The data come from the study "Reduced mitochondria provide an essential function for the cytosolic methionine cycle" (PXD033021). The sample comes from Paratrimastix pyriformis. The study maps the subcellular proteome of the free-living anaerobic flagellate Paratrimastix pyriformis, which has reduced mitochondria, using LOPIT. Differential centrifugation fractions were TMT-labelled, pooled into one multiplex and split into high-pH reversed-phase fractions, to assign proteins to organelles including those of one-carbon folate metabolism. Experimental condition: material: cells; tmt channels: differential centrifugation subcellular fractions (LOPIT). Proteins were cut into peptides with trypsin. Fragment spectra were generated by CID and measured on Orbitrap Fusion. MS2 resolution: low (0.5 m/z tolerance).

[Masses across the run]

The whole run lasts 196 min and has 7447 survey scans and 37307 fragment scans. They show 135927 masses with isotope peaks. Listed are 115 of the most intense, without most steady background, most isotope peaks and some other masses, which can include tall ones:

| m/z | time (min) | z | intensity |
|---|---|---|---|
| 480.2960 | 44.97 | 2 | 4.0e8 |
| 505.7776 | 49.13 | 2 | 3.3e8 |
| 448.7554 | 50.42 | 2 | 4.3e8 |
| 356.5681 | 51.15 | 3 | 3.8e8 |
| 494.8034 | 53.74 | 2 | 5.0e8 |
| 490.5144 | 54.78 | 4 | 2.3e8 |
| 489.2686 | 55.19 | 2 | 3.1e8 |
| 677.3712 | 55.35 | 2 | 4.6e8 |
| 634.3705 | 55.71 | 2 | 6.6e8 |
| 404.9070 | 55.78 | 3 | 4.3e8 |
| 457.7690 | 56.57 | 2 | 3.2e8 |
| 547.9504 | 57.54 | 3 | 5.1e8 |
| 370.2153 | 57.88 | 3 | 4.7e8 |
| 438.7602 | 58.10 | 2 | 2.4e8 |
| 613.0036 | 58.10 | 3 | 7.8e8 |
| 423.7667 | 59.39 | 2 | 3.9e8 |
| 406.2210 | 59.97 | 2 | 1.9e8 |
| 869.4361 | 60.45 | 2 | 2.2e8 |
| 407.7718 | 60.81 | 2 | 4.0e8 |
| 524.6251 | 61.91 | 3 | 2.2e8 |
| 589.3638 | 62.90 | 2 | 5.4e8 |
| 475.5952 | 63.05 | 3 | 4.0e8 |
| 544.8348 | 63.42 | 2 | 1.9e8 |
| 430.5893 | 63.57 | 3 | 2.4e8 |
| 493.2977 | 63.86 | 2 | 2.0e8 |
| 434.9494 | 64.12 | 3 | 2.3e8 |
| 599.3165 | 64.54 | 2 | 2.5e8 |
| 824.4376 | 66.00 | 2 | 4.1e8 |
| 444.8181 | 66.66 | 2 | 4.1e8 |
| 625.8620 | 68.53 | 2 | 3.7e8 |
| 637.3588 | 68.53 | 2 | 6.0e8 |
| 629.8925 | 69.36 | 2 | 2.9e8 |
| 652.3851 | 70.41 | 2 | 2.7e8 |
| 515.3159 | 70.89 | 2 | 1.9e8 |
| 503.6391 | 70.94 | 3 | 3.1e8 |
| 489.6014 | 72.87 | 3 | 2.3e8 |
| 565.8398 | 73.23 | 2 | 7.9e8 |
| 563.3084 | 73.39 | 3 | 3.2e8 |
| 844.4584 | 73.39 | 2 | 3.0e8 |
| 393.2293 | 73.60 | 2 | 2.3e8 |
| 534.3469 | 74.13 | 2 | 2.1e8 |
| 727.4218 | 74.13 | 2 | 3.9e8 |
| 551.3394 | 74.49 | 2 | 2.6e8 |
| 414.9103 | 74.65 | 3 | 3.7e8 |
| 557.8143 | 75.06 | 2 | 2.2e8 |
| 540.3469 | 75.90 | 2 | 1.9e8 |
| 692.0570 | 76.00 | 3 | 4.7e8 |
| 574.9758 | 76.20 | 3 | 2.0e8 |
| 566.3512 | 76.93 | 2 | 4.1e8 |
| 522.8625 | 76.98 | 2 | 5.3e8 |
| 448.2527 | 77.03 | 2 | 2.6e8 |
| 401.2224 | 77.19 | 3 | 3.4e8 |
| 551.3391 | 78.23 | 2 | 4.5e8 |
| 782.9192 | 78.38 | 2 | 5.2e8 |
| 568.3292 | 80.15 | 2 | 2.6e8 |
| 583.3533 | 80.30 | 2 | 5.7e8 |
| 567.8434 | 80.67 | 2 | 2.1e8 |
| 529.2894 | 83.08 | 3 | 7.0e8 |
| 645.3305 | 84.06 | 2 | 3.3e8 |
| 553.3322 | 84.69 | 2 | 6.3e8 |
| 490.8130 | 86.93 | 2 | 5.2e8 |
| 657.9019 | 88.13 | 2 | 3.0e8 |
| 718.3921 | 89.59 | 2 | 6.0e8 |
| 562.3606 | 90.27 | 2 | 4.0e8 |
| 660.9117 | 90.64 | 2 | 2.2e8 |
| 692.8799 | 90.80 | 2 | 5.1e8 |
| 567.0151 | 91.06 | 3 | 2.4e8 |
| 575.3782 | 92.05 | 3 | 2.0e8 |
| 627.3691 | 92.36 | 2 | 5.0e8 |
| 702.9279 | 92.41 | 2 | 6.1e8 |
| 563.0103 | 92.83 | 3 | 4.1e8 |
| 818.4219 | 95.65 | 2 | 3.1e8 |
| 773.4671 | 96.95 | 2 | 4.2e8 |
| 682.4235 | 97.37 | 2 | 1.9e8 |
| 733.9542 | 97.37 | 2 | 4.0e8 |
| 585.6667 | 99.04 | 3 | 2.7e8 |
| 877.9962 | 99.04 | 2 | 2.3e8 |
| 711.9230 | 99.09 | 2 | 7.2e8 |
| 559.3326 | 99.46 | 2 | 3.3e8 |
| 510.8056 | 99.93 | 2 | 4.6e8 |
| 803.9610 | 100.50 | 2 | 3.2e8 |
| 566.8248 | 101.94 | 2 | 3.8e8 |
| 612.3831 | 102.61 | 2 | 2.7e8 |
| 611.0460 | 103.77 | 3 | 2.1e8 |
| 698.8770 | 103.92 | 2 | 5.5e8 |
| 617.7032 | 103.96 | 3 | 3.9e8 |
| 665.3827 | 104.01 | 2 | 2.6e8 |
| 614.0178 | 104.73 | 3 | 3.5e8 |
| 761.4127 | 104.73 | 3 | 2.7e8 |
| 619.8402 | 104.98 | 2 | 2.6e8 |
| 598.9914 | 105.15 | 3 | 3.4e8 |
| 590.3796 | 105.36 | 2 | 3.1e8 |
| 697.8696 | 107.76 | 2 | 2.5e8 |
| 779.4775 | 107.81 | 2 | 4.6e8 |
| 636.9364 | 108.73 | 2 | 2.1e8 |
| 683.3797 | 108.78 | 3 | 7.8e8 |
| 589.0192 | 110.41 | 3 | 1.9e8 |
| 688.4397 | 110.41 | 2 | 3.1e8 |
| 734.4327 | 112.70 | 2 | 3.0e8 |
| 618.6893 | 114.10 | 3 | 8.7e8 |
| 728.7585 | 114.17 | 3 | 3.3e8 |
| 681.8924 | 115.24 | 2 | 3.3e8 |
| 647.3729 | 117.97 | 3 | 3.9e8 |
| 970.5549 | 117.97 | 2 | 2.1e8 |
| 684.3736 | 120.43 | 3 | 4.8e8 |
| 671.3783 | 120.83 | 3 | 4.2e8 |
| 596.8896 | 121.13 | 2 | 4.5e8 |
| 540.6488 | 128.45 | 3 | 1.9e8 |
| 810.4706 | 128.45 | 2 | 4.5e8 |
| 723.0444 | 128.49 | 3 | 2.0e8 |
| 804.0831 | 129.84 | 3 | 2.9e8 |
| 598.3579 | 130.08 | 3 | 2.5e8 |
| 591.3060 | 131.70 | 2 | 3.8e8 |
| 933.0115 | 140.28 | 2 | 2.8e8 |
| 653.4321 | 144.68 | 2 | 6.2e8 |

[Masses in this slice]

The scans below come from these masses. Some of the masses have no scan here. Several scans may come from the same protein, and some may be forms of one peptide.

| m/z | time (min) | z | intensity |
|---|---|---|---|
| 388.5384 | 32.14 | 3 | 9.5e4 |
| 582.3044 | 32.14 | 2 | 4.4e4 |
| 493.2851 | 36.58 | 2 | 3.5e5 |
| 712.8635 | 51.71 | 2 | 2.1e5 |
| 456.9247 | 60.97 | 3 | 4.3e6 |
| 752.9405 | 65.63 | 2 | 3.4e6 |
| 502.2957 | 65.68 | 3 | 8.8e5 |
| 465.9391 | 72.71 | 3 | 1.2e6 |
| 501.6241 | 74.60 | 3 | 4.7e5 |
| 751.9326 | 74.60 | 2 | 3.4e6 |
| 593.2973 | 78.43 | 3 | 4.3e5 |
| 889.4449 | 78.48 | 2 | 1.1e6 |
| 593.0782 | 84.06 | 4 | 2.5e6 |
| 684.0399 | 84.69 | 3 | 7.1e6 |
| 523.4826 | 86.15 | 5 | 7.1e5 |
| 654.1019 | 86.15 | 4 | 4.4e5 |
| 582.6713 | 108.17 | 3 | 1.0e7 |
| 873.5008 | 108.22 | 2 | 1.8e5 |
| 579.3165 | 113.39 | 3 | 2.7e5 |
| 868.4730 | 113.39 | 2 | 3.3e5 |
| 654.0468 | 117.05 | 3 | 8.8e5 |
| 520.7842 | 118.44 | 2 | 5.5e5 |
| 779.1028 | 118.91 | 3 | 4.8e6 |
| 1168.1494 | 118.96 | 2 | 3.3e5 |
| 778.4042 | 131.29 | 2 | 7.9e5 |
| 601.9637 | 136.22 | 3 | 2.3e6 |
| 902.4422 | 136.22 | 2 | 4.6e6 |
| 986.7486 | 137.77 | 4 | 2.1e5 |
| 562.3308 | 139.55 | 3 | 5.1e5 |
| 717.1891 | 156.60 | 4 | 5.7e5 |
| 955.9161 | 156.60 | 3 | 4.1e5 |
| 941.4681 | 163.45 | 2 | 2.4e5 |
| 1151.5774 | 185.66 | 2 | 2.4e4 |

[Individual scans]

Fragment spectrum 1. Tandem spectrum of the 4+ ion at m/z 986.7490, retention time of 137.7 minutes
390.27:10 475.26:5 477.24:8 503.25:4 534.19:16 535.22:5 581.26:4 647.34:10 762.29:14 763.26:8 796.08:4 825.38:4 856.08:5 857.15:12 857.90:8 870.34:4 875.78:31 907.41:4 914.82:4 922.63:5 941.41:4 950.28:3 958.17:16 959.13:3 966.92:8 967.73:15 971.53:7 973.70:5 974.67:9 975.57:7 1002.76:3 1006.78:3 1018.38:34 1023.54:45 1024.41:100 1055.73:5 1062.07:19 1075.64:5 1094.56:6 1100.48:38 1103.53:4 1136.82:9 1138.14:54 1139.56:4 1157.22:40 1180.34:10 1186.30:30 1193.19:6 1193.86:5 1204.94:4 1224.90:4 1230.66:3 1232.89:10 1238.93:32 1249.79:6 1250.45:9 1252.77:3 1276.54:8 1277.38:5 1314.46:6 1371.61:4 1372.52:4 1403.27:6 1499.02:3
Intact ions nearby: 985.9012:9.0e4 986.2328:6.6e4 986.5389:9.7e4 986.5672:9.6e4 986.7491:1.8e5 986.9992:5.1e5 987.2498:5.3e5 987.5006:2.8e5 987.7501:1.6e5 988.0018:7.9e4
Matched peaks:
b16++ 1023.54
y6 534.19
b15-H2O++ 958.17
y8 762.29
y7 647.34
y4 390.27
b18++ 1136.82
y10 974.67
y5 477.24
b15++ 966.92
y8 iso1 763.26
b19++ 1193.19
b20++ 1249.79
y6 iso1 535.22
y11 1075.64
y19++ 1006.78
y18++ 950.28
Sequence: [+229.1629]-IHDEVLTHYYGC[+57.0215]GSAIPELLQDQTVLDLGSGTGR (confidence 0.90)
From: Arsenite methyltransferase (PAPYR_6075, A0ABQ8UL97)

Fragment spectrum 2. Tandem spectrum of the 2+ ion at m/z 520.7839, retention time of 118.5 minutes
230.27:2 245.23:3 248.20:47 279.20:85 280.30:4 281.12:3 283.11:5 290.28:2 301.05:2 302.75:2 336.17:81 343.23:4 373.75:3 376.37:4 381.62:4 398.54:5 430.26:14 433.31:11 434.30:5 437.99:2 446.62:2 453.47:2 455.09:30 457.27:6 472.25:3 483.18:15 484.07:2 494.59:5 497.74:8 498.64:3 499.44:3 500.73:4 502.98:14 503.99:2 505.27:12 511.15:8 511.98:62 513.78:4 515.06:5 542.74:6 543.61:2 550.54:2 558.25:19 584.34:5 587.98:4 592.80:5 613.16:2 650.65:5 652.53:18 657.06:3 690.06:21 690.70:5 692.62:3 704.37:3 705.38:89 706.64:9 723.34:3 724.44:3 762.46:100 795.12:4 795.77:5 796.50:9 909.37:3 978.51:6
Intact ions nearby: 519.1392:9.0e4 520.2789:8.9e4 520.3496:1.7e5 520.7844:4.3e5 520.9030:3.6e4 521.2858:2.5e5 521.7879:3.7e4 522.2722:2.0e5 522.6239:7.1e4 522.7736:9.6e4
Matched peaks:
b5 762.46
b4 705.38
y2 279.20
y3 336.17
parent-H2O++ 511.98
b3 558.25
y4 483.18
b2 457.27
y5 584.34
b1 343.23
y4 iso1 484.07
Sequence: [+229.1629]-LNTFGPY (confidence 0.95)
From: U3 small nucleolar RNA-associated protein 7 (PAPYR_2319, A0ABQ8USG7)

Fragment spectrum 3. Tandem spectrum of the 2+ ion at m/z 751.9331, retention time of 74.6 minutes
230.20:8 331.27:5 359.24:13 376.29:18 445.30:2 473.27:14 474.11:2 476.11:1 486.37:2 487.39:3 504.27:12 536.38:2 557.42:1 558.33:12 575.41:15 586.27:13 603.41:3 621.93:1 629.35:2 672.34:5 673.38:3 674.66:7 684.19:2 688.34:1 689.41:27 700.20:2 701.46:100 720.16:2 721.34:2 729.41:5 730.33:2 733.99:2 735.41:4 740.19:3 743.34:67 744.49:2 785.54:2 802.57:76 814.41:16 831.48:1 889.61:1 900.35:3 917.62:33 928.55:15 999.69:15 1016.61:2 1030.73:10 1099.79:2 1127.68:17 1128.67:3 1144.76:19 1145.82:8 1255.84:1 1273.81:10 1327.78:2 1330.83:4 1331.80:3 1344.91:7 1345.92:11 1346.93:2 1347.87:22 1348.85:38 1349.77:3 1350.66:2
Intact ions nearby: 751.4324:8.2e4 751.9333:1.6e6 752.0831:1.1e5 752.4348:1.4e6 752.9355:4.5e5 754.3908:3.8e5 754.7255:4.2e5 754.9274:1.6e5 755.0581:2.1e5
Matched peaks:
b4 701.46
y5 802.57
parent-H2O++ 743.34
y6 917.62
y4 689.41
y8 1144.76
y1 376.29
b8 1127.68
b5 814.41
y3 575.41
b6 928.55
b7 999.69
b2 473.27
b3 586.27
b1 359.24
a3 or y3-NH3 558.33
y2 504.27
y7 1030.73
y8 iso1 1145.82
a1 331.27
y4-NH3 672.34
b8 iso1 1128.67
y2-NH3 487.39
y5-NH3 785.54
a2 445.30
b2 iso1 474.11
Sequence: [+229.1629]-ENIDINAQK[+229.1629] (confidence 0.99)
From: U3 small nucleolar RNA-associated protein 7 (PAPYR_2319, A0ABQ8USG7)

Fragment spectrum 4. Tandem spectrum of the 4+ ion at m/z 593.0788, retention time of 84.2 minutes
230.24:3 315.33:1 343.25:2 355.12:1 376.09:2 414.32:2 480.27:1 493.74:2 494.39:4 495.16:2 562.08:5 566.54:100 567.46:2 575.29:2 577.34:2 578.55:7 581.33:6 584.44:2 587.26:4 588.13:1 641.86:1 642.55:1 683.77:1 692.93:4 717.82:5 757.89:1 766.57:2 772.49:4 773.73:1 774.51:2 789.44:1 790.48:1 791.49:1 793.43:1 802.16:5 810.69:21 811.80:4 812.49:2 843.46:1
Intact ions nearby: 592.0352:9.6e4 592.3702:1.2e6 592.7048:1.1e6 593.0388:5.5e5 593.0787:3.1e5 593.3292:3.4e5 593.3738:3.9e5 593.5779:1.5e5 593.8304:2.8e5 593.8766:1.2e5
Matched peaks: none made
Sequence: not identified

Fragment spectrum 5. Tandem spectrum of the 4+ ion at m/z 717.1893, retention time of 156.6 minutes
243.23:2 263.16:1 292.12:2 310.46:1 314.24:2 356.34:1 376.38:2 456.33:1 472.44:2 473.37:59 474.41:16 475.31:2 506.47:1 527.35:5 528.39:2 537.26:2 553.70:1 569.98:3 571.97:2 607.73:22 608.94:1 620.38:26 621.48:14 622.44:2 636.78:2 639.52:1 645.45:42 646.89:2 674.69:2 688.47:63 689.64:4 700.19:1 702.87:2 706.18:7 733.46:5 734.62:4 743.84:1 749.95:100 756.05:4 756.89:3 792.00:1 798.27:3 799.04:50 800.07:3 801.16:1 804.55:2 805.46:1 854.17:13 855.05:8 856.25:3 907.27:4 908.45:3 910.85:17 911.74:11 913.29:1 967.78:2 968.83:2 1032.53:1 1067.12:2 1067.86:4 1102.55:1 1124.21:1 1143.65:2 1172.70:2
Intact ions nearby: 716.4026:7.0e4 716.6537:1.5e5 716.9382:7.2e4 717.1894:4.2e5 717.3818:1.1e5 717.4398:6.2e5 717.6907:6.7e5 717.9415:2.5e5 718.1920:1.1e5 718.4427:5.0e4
Matched peaks:
y2 473.37
y3 620.38
b13++ 910.85
y2 iso1 474.41
y3 iso1 621.48
b12++ 854.17
y4 733.46
b10++ 756.05
Sequence: [+229.1629]-K[+229.1629]PPLLVDSSDPVLLEAIFPK[+229.1629] (confidence 0.90)
From: Uncharacterized protein (PAPYR_10519, A0ABQ8U5S0)

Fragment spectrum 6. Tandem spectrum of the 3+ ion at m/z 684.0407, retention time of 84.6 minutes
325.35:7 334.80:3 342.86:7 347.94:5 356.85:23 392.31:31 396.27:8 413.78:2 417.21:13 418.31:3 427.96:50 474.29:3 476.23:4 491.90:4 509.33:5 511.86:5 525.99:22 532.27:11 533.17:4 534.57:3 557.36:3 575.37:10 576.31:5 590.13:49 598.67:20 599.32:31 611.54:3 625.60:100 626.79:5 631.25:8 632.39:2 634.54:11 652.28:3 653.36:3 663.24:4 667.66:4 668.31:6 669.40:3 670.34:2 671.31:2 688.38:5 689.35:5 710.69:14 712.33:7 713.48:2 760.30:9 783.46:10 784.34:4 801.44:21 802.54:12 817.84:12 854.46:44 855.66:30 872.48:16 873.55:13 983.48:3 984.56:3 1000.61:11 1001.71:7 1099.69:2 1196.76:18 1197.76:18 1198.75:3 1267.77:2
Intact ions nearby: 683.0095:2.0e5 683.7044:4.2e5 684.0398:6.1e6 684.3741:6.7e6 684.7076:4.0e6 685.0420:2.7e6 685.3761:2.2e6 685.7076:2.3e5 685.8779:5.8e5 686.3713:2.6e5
Matched peaks:
b10++ 625.60
b6++ 427.96
b9++ 590.13
b6 854.46
b5++ 392.31
y12++ 599.32
b4++ 356.85
b8++ 525.99
y8 801.44
y12 1196.76
y9 872.48
b12++ 710.69
y4 417.21
b14++ 817.84
y8 iso1 802.54
y10 1000.61
y5 532.27
y13++ 634.54
b5 783.46
b3 575.37
b13++ 760.30
y6 631.25
y10 iso1 1001.71
b4 712.33
y7 688.38
b3 iso1 576.31
b5 iso1 784.34
y5 iso1 533.17
y10-NH3 983.48
y4 iso1 418.31
b3-H2O 557.36
b2 474.29
y10-NH3 iso1 984.56
y6 iso1 632.39
y7-NH3 671.31
y11 1099.69
b4 iso1 713.48
y13 1267.77
Sequence: [+229.1629]-MLTHAAPVQAIGVDNAGR (confidence 0.99)
From: U3 small nucleolar RNA-associated protein 7 (PAPYR_2319, A0ABQ8USG7)

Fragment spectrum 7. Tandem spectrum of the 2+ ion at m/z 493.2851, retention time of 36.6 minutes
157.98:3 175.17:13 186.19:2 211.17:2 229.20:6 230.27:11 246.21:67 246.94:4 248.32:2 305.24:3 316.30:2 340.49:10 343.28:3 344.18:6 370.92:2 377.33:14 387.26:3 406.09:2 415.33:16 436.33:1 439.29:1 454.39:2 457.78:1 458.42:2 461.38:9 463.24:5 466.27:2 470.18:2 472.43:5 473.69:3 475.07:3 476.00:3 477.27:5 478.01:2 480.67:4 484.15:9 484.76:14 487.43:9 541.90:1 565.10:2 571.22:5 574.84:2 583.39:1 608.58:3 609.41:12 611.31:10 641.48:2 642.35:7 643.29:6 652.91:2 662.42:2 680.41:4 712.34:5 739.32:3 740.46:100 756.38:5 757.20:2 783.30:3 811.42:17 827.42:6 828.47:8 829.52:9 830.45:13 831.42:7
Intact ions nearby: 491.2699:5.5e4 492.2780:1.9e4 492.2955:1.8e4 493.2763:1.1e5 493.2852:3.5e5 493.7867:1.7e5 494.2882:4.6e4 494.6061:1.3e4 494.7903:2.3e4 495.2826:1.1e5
Matched peaks:
b5 740.46
y2 246.21
b6 811.42
b2 415.33
y1 175.17
b4 611.31
y6 642.35
b1 344.18
y5 571.22
a2 387.26
a1 316.30
Sequence: [+229.1629]-NAPVEAR (confidence 0.55); or something unlisted (confidence 0.45)
From: Arsenite methyltransferase (PAPYR_6075, A0ABQ8UL97), if the peptide is right

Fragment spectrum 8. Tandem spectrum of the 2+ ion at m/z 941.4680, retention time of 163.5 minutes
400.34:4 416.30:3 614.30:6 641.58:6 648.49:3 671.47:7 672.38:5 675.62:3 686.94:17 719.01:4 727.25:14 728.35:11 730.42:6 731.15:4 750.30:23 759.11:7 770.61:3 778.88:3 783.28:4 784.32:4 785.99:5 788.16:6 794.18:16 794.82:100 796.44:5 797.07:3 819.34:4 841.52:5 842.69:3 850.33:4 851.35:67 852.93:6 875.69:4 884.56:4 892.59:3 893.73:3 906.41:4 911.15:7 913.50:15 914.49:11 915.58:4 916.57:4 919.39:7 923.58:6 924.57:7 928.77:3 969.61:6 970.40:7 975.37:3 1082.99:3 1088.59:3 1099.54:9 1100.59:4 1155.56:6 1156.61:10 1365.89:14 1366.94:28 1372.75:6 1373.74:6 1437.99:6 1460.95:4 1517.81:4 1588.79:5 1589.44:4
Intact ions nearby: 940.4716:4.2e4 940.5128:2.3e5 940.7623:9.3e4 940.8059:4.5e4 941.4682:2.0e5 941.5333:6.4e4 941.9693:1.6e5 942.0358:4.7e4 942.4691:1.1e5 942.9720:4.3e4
Matched peaks:
b6 913.50
b5 727.25
b6 iso1 914.49
b8 1099.54
b7 970.40
y10 1155.56
y9 969.61
b10 1372.75
b4 614.30
b8 iso1 1100.59
y7 783.28
b2 416.30
Sequence: [+229.1629]-ADPTLWGEC[+57.0215]LSGALY (confidence 0.90)
From: Arsenite methyltransferase (PAPYR_6075, A0ABQ8UL97)

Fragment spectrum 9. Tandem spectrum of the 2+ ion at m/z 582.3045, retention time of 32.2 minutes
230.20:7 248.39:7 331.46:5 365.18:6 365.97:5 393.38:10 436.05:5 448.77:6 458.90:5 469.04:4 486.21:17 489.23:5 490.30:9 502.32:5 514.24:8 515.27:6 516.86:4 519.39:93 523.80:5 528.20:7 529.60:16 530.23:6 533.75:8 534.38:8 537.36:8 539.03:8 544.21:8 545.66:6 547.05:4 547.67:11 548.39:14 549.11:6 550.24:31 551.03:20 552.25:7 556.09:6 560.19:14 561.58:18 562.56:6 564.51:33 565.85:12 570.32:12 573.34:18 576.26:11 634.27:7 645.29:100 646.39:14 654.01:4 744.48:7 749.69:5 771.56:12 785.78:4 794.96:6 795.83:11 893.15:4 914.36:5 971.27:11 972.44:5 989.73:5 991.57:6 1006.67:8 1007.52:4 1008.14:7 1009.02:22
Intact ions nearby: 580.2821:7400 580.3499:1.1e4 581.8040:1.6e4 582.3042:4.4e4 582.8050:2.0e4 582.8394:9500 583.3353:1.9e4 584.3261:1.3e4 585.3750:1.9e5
Matched peaks:
b3 645.29
y5 519.39
parent-H2O++ 573.34
b3 iso1 646.39
y7 771.56
b1 393.38
y6 634.27
b4 744.48
b7 989.73
Sequence: [+229.1629]-YHDVSTGR (confidence 0.90)
From: U3 small nucleolar RNA-associated protein 7 (PAPYR_2319, A0ABQ8USG7)

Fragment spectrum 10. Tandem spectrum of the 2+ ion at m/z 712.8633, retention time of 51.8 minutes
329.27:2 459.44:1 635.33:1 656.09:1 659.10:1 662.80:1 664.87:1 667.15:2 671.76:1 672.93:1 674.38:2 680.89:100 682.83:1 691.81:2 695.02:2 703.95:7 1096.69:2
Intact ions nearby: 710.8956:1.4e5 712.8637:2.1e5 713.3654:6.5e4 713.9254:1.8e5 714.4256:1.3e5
Matched peaks:
parent-H2O++ 703.95
Sequence: [+229.1629]-VC[+57.0215]ANTAAM[+15.9949]VSR (confidence 0.60); or something unlisted (confidence 0.40)
From: Arsenite methyltransferase (PAPYR_6075, A0ABQ8UL97), if the peptide is right

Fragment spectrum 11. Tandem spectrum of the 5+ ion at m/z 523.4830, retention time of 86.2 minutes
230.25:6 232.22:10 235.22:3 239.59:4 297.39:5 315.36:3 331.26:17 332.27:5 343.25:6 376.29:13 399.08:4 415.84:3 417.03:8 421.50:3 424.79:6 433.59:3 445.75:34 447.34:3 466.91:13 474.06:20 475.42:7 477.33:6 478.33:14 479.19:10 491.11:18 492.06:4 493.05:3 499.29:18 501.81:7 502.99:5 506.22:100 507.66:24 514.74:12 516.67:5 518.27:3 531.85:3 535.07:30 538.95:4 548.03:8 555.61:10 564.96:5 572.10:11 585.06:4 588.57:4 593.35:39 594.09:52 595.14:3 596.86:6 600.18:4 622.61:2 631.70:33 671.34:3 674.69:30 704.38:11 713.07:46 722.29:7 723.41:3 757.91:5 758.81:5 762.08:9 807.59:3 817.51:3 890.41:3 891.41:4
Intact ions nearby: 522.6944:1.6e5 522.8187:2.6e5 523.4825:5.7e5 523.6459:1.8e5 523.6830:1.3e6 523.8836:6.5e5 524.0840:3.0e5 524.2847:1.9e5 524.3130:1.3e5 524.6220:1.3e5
Matched peaks:
b16+++ 594.09
b19+++ 713.07
y5 593.35
b17+++ 631.70
b18+++ 674.69
b8++ 491.11
y3 331.26
y4 478.33
y6-H2O 704.38
y2 232.22
b15+++ 555.61
y6 722.29
y6 iso1 723.41
Sequence: [+229.1629]-RPAVGGVNPGHIHAADLEDFVGR (confidence 0.95)
From: Arsenite methyltransferase (PAPYR_6075, A0ABQ8UL97)

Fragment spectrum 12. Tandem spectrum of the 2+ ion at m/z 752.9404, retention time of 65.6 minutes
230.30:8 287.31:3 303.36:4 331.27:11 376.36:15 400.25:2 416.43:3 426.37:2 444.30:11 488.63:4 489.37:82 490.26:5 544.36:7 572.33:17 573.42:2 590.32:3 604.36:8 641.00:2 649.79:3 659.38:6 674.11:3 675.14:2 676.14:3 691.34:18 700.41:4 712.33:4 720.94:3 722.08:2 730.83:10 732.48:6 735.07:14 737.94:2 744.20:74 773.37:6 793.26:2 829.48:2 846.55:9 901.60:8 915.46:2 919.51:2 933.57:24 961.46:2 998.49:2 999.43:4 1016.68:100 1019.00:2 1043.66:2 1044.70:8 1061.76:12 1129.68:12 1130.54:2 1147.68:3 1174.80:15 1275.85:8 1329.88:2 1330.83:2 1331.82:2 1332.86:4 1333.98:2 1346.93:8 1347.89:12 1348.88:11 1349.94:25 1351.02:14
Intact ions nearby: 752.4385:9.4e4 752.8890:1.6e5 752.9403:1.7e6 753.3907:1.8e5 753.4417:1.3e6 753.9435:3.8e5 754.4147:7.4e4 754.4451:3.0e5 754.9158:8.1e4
Matched peaks:
b7 1016.68
y2 489.37
parent-H2O++ 744.20
y6 933.57
b3 572.33
y8 1174.80
y1 376.36
b8 1129.68
y7 1061.76
b2 444.30
b1 331.27
y5 846.55
b6 901.60
y3 604.36
y7-NH3 1044.70
a3 544.36
y4 732.48
b4 659.38
b5 773.37
y2 iso1 490.26
b7-NH3 999.43
a1 303.36
a2 416.43
b7-H2O 998.49
b8 iso1 1130.54
y7-H2O 1043.66
b3 iso1 573.42
b2-H2O 426.37
Sequence: [+229.1629]-TLQSNQDLK[+229.1629] (confidence 0.99)
From: Arsenite methyltransferase (PAPYR_6075, A0ABQ8UL97)

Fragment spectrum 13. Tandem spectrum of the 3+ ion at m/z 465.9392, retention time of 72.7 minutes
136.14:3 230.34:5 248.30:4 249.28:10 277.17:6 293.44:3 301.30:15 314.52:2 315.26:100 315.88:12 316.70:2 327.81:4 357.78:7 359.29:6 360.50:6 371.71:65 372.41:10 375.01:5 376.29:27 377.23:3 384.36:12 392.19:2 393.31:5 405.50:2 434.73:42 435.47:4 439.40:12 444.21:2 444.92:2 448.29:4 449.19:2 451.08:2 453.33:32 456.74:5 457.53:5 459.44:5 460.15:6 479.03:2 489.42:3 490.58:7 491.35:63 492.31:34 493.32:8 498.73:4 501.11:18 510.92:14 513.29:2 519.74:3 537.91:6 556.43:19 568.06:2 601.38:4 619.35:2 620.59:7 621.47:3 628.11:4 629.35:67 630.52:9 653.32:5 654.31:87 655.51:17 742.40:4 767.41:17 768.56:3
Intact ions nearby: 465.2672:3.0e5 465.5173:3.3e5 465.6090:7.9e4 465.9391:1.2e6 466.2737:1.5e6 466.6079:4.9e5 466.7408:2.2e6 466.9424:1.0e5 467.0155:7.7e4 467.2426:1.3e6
Matched peaks:
b3++ 315.26
y3 654.31
b3 629.35
b4++ 371.71
y2 491.35
y1 376.29
y4 767.41
b6++ 510.92
y4++ 384.36
b3 iso1 630.52
y1-NH3 359.29
b1 393.31
b4 742.40
a3 601.38
y4 iso1 768.56
y1 iso1 377.23
immonium Y 136.14
Sequence: [+229.1629]-YVHLYDK[+229.1629] (confidence 0.90)
From: U3 small nucleolar RNA-associated protein 7 (PAPYR_2319, A0ABQ8USG7)

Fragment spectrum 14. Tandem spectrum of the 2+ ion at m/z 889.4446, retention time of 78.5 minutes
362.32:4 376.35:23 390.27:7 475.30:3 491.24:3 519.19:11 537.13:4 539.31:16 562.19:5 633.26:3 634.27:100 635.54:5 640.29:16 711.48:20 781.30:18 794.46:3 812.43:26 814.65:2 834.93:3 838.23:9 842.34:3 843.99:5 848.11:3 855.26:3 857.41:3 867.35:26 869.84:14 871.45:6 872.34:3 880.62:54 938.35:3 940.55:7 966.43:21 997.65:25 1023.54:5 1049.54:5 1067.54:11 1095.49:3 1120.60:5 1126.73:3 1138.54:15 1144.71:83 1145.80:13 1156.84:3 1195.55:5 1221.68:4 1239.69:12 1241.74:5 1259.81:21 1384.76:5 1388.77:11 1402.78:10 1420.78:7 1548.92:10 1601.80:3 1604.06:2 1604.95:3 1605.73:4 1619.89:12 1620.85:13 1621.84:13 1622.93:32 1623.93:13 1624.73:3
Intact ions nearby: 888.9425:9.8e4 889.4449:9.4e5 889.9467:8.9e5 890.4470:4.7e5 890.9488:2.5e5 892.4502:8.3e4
Matched peaks:
b3 634.27
y8 1144.71
parent-H2O++ 880.62
y5 812.43
y7 997.65
y1 376.35
y9 1259.81
b6 966.43
y4 711.48
b4 781.30
y2 539.31
y3 640.29
b8 1138.54
y8 iso1 1145.80
b9 1239.69
b2 519.19
b7 1067.54
y10 1388.77
b10 1402.78
y6 940.55
b1 390.27
b7-H2O 1049.54
b10-H2O 1384.76
y9-H2O 1241.74
b8-H2O 1120.60
b9-H2O 1221.68
a1 362.32
y8-H2O 1126.73
y5-H2O 794.46
a2 491.24
Sequence: [+229.1629]-C[+57.0215]EDFGQTATYK[+229.1629] (confidence 0.99)
From: Arsenite methyltransferase (PAPYR_6075, A0ABQ8UL97)

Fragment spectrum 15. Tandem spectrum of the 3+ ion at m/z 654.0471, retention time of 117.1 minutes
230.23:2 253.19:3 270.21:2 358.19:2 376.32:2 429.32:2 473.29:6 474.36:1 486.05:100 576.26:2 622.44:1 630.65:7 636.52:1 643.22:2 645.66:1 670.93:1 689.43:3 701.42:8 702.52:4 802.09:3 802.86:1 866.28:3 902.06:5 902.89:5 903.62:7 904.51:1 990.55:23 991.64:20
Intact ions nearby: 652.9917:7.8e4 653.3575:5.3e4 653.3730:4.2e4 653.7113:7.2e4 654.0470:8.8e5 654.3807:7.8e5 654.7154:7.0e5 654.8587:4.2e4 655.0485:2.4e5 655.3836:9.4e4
Matched peaks:
y6++ 486.05
b6 990.55
y4 701.42
b8++ 630.65
y2 473.29
y4 iso1 702.52
y11++ 802.09
b4 689.43
y1 376.32
y2 iso1 474.36
Sequence: [+229.1629]-QAFIWDLRPMPK[+229.1629] (confidence 0.99)
From: WD40 repeat protein (PAPYR_5930, A0ABQ8UIX0)

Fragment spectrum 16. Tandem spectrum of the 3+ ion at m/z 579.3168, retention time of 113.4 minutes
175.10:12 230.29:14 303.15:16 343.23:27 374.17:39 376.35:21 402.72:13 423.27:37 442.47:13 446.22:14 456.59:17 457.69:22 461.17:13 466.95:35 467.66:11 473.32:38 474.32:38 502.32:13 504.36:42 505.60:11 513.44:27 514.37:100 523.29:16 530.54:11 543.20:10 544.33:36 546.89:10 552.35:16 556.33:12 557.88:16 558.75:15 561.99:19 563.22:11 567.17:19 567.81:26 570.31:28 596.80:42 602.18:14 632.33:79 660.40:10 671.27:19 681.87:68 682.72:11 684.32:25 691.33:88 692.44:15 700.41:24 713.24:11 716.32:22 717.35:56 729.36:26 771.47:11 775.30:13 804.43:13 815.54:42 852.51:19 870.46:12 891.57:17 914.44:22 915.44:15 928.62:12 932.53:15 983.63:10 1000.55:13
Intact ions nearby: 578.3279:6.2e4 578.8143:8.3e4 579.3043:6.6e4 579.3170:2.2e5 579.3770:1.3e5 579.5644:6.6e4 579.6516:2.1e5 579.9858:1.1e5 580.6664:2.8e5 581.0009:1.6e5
Matched peaks:
b7-H2O++ 514.37
y6 691.33
b10++ 681.87
b11++ 717.35
b8++ 596.80
y3 374.17
y4 473.32
y5 544.33
b6++ 466.95
y10++ 567.81
b4 716.32
b6-H2O++ 457.69
b6-H2O 914.44
y8 891.57
y2 303.15
b7++ 523.29
b6-H2O iso1 915.44
y6 iso1 692.44
b6 932.53
y8++ or a2 446.22
y7++ 402.72
y7 804.43
y1 175.10
Sequence: [+229.1629]-MLQNESIFAVAQR (confidence 0.99)
From: U3 small nucleolar RNA-associated protein 7 (PAPYR_2319, A0ABQ8USG7)

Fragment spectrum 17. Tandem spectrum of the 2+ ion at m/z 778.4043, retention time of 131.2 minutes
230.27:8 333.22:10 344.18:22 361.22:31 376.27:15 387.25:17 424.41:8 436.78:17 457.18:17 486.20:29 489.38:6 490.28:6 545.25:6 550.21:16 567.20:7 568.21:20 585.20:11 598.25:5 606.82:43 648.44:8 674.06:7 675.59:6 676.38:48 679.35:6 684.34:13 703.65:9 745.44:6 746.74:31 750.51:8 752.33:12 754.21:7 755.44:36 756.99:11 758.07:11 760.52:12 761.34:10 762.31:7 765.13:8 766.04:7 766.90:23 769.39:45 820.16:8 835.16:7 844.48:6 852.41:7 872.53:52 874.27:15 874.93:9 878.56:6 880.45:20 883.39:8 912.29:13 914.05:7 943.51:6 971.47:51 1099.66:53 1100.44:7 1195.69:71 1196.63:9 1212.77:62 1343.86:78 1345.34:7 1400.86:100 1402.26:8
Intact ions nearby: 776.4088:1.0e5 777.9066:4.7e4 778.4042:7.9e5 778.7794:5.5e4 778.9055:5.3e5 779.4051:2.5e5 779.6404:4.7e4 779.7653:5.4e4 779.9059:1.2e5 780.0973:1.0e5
Matched peaks:
b11 1400.86
b10 1343.86
y11 1195.69
b9 1212.77
b8 1099.66
b6 872.53
b7 971.47
b4 676.38
parent-H2O++ 769.39
b5-H2O 755.44
b1 361.22
y3 344.18
y8 880.45
y5-NH3 568.21
y4 457.18
y10++ 550.21
y6 684.34
y5 585.20
a1 333.22
y11 iso1 1196.63
a4 648.44
y5-H2O 567.20
a5 745.44
a7 943.51
b3 545.25
a6 844.48
y11++ 598.25
Sequence: [+229.1629]-MPSMPVVQLMGH (confidence 0.99)
From: WD40 repeat protein (PAPYR_5930, A0ABQ8UIX0)

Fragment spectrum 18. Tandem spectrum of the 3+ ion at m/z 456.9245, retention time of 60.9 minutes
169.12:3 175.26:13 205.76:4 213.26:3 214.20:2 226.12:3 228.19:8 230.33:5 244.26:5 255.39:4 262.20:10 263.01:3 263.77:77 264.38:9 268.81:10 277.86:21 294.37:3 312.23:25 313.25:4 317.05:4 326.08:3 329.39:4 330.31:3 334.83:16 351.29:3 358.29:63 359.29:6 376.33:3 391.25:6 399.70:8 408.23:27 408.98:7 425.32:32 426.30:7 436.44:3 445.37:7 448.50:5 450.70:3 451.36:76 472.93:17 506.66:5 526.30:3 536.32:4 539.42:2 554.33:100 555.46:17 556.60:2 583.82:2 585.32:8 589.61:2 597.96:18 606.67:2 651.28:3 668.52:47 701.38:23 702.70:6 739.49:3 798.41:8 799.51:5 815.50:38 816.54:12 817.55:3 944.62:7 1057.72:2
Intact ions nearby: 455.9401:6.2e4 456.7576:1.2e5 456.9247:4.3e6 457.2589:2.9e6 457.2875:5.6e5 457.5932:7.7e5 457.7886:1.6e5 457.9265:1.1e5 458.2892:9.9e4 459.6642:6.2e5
Matched peaks:
y4 554.33
parent-H2O+++ 451.36
b1 358.29
y5 668.52
y6 or b5 815.50
y3 425.32
y6++ or b5++ 408.23
y2 312.23
b4 701.38
y4++ 277.86
b8++ 597.96
y4 iso1 555.46
b6++ 472.93
y5++ 334.83
y1 175.26
y4-H2O++ 268.81
b6 944.62
y3 iso1 426.30
b1 iso1 359.29
b4++ 351.29
b7 1057.72
Sequence: [+229.1629]-QPVFNEIHR (confidence 0.99)
From: Arsenite methyltransferase (PAPYR_6075, A0ABQ8UL97)

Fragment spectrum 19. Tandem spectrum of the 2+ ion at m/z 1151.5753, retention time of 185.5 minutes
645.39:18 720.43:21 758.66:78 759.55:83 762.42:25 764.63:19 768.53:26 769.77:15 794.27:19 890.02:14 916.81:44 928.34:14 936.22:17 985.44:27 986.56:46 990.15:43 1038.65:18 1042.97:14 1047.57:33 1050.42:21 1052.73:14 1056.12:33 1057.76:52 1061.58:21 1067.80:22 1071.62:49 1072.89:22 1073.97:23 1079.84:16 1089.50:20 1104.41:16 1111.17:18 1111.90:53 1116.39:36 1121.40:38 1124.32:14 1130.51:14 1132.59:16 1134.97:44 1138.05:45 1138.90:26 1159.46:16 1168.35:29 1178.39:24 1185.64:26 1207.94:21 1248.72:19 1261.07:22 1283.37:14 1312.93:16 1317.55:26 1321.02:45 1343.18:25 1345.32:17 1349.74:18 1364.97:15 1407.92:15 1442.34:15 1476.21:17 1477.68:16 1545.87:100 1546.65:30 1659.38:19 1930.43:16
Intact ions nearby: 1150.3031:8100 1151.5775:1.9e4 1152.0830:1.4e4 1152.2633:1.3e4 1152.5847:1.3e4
Matched peaks: none made
Sequence: unidentified

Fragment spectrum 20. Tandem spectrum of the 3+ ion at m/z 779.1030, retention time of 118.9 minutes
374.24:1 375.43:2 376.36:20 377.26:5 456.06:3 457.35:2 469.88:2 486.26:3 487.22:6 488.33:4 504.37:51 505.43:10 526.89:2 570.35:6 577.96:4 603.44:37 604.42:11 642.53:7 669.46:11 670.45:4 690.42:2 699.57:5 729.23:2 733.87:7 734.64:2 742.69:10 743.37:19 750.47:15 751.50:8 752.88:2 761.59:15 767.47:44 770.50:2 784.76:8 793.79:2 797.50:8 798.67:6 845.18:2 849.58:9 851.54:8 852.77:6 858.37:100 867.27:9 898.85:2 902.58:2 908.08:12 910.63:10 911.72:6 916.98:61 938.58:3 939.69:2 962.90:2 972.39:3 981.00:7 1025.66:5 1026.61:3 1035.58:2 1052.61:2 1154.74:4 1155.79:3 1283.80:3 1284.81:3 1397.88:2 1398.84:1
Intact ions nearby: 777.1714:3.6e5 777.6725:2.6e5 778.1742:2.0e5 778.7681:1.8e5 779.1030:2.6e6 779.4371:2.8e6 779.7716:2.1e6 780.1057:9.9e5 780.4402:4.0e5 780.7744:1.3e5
Matched peaks:
b14++ 916.98
y2 504.37
y3 603.44
y1 376.36
b11++ 743.37
y4 750.47
b4 669.46
y3 iso1 604.42
y2 iso1 505.43
b6 910.63
b13++ 867.27
b5 797.50
y5 851.54
y4 iso1 751.50
b9++ 642.53
b11-H2O++ 733.87
b6 iso1 911.72
b3 570.35
b10++ 699.57
b7 1025.66
y1 iso1 377.26
b4 iso1 670.45
b8 1154.74
b8++ 577.96
y6 938.58
b8 iso1 1155.79
b9 1283.80
y2-H2O 486.26
b7 iso1 1026.61
b9 iso1 1284.81
b2 457.35
y6 iso1 939.69
y7 1052.61
Sequence: [+229.1629]-VQIVQLDEENSTFVQK[+229.1629] (confidence 0.99)
From: WD40 repeat protein (PAPYR_5930, A0ABQ8UIX0)

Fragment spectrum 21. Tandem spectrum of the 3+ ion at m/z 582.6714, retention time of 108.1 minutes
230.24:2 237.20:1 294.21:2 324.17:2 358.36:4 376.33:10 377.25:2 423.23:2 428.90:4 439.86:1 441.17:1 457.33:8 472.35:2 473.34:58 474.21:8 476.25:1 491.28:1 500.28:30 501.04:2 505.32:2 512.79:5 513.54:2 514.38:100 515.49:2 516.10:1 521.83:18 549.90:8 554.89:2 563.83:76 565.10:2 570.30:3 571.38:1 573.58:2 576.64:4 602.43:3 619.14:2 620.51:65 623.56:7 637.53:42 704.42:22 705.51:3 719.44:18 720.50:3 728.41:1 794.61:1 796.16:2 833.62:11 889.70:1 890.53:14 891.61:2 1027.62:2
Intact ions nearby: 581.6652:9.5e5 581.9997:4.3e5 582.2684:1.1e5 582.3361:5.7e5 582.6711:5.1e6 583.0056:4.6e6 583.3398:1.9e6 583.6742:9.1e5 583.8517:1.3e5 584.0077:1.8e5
Matched peaks:
b7++ 514.38
b8++ 563.83
y3 620.51
y2 473.34
b9++ 637.53
b4 704.42
y4 719.44
y7++ 521.83
b6 890.53
b5 833.62
y1 376.33
y2 iso1 474.21
y7-H2O++ 512.79
y5++ 428.90
y1-H2O 358.36
y3-H2O 602.43
b4 iso1 705.51
y4 iso1 720.50
b6 iso1 891.61
b7 1027.62
Sequence: [+229.1629]-FVLDEGHVFPK[+229.1629] (confidence 0.99)
From: Arsenite methyltransferase (PAPYR_6075, A0ABQ8UL97)

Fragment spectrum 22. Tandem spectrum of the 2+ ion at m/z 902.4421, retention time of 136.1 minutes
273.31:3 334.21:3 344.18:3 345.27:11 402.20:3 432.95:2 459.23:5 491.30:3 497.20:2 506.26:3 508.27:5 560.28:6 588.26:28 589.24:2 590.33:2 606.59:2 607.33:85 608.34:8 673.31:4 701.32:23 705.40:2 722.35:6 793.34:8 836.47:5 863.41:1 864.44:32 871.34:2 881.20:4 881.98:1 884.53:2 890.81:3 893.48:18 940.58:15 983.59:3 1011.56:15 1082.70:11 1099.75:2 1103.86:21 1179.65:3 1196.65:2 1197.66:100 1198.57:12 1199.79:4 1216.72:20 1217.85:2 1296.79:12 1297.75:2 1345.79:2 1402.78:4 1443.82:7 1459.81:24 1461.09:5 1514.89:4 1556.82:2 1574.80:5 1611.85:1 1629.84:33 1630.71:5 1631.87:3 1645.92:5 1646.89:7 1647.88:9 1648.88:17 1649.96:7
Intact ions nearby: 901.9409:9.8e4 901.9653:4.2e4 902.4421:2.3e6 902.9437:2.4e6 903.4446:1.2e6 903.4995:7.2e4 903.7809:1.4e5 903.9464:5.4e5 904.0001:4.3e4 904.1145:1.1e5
Matched peaks:
b9 1197.66
y5 607.33
b13 1629.84
b6 864.44
b4 588.26
y13 1459.81
b5 701.32
y9 1103.86
y10 1216.72
parent-H2O++ 893.48
b7 1011.56
y8 940.58
b9 iso1 1198.57
b10 1296.79
b1 345.27
b8 1082.70
y5 iso1 608.34
y7 793.34
b11 1443.82
a4 560.28
y6 722.35
y4 508.27
a6 836.47
b13 iso1 1630.71
b3 459.23
y12 1402.78
b12 1514.89
b2 402.20
y3-NH3 344.18
a7 983.59
y4-NH3 491.30
y2-NH3 273.31
b9-H2O 1179.65
y11 1345.79
y5-NH3 590.33
y10 iso1 1217.85
b4 iso1 589.24
y6-NH3 705.40
b10 iso1 1297.75
b13-H2O 1611.85
Sequence: [+229.1629]-DGGELYFADVFADR (confidence 0.99)
From: Arsenite methyltransferase (PAPYR_6075, A0ABQ8UL97)

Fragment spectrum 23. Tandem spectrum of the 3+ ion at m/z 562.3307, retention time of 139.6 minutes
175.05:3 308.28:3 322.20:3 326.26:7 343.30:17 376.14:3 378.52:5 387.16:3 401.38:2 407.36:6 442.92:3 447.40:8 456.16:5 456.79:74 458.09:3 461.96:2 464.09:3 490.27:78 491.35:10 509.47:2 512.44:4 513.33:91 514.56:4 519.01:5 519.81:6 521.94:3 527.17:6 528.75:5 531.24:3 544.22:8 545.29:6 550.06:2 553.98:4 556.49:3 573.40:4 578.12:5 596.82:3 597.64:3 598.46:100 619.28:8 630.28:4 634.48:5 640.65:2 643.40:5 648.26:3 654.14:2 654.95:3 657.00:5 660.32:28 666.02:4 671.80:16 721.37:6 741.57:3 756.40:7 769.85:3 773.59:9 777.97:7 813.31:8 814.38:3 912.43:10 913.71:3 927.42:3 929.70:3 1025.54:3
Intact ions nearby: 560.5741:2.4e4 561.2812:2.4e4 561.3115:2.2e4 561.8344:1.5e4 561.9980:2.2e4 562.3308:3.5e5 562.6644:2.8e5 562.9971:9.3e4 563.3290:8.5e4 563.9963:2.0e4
Matched peaks:
b10++ 598.46
b8++ 513.33
y4 490.27
b7++ 456.79
y6 660.32
y3 343.30
b11++ 671.80
b7 912.43
y4 iso1 491.35
y7 773.59
b2 447.40
b3 544.22
b6 813.31
b8 1025.54
y10++ 521.94
b6 iso1 814.38
y1 175.05
Sequence: [+229.1629]-GC[+57.0215]PVLGVLVAFPAR (confidence 0.99)
From: Uncharacterized protein (PAPYR_10519, A0ABQ8U5S0)

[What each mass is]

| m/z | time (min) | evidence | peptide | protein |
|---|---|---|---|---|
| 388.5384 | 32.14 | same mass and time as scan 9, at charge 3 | [+229.1629]-YHDVSTGR | U3 small nucleolar RNA-associated protein 7 (A0ABQ8USG7) |
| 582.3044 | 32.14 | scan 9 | [+229.1629]-YHDVSTGR | U3 small nucleolar RNA-associated protein 7 (A0ABQ8USG7) |
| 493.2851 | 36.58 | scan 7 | [+229.1629]-NAPVEAR (uncertain) | Arsenite methyltransferase (A0ABQ8UL97), if the peptide is right |
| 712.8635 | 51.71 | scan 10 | [+229.1629]-VC[+57.0215]ANTAAM[+15.9949]VSR (uncertain) | Arsenite methyltransferase (A0ABQ8UL97), if the peptide is right |
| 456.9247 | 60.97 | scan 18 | [+229.1629]-QPVFNEIHR | Arsenite methyltransferase (A0ABQ8UL97) |
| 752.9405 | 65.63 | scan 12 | [+229.1629]-TLQSNQDLK[+229.1629] | Arsenite methyltransferase (A0ABQ8UL97) |
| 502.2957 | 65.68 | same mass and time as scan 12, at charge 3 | [+229.1629]-TLQSNQDLK[+229.1629] | Arsenite methyltransferase (A0ABQ8UL97) |
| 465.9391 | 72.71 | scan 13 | [+229.1629]-YVHLYDK[+229.1629] | U3 small nucleolar RNA-associated protein 7 (A0ABQ8USG7) |
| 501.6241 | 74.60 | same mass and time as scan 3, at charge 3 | [+229.1629]-ENIDINAQK[+229.1629] | U3 small nucleolar RNA-associated protein 7 (A0ABQ8USG7) |
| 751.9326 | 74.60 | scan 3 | [+229.1629]-ENIDINAQK[+229.1629] | U3 small nucleolar RNA-associated protein 7 (A0ABQ8USG7) |
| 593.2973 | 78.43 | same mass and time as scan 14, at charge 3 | [+229.1629]-C[+57.0215]EDFGQTATYK[+229.1629] | Arsenite methyltransferase (A0ABQ8UL97) |
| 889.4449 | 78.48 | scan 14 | [+229.1629]-C[+57.0215]EDFGQTATYK[+229.1629] | Arsenite methyltransferase (A0ABQ8UL97) |
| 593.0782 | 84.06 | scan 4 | unknown | - |
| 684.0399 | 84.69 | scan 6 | [+229.1629]-MLTHAAPVQAIGVDNAGR | U3 small nucleolar RNA-associated protein 7 (A0ABQ8USG7) |
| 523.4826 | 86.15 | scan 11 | [+229.1629]-RPAVGGVNPGHIHAADLEDFVGR | Arsenite methyltransferase (A0ABQ8UL97) |
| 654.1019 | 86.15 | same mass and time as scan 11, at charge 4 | [+229.1629]-RPAVGGVNPGHIHAADLEDFVGR | Arsenite methyltransferase (A0ABQ8UL97) |
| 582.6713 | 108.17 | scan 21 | [+229.1629]-FVLDEGHVFPK[+229.1629] | Arsenite methyltransferase (A0ABQ8UL97) |
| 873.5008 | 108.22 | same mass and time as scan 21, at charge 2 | [+229.1629]-FVLDEGHVFPK[+229.1629] | Arsenite methyltransferase (A0ABQ8UL97) |
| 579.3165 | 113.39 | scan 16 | [+229.1629]-MLQNESIFAVAQR | U3 small nucleolar RNA-associated protein 7 (A0ABQ8USG7) |
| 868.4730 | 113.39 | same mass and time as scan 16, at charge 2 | [+229.1629]-MLQNESIFAVAQR | U3 small nucleolar RNA-associated protein 7 (A0ABQ8USG7) |
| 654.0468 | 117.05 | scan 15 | [+229.1629]-QAFIWDLRPMPK[+229.1629] | WD40 repeat protein (A0ABQ8UIX0) |
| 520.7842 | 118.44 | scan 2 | [+229.1629]-LNTFGPY | U3 small nucleolar RNA-associated protein 7 (A0ABQ8USG7) |
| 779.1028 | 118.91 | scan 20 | [+229.1629]-VQIVQLDEENSTFVQK[+229.1629] | WD40 repeat protein (A0ABQ8UIX0) |
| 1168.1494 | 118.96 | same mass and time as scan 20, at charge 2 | [+229.1629]-VQIVQLDEENSTFVQK[+229.1629] | WD40 repeat protein (A0ABQ8UIX0) |
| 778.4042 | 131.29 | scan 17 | [+229.1629]-MPSMPVVQLMGH | WD40 repeat protein (A0ABQ8UIX0) |
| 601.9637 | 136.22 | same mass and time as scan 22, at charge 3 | [+229.1629]-DGGELYFADVFADR | Arsenite methyltransferase (A0ABQ8UL97) |
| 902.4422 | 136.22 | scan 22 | [+229.1629]-DGGELYFADVFADR | Arsenite methyltransferase (A0ABQ8UL97) |
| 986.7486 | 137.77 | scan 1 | [+229.1629]-IHDEVLTHYYGC[+57.0215]GSAIPELLQDQTVLDLGSGTGR | Arsenite methyltransferase (A0ABQ8UL97) |
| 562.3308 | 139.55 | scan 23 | [+229.1629]-GC[+57.0215]PVLGVLVAFPAR | Uncharacterized protein (A0ABQ8U5S0) |
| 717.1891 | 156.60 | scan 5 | [+229.1629]-K[+229.1629]PPLLVDSSDPVLLEAIFPK[+229.1629] | Uncharacterized protein (A0ABQ8U5S0) |
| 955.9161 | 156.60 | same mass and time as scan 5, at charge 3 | [+229.1629]-K[+229.1629]PPLLVDSSDPVLLEAIFPK[+229.1629] | Uncharacterized protein (A0ABQ8U5S0) |
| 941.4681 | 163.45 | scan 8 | [+229.1629]-ADPTLWGEC[+57.0215]LSGALY | Arsenite methyltransferase (A0ABQ8UL97) |
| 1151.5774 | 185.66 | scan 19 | unknown | - |

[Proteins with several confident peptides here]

- Scans 1, 8, 11, 12, 14, 18, 21 and 22: 8 peptides of Arsenite methyltransferase (PAPYR_6075, A0ABQ8UL97). These scans cover residues 21-29, 50-83, 169-177, 181-194, 202-216, 273-283, 293-303 and 657-679 of its 724 residues. Scans 7 and 10 may belong here too.
- Scans 2, 3, 6, 9, 13 and 16: 6 peptides of U3 small nucleolar RNA-associated protein 7 (PAPYR_2319, A0ABQ8USG7). These scans cover residues 77-85, 92-98, 161-173, 175-181, 218-225 and 272-289 of its 662 residues.
- Scans 5 and 23: 2 peptides of Uncharacterized protein (PAPYR_10519, A0ABQ8U5S0). These scans cover residues 633-646 and 670-689 of its 740 residues.
- Scans 15, 17 and 20: 3 peptides of WD40 repeat protein (PAPYR_5930, A0ABQ8UIX0). These scans cover residues 117-132, 311-322 and 347-358 of its 399 residues.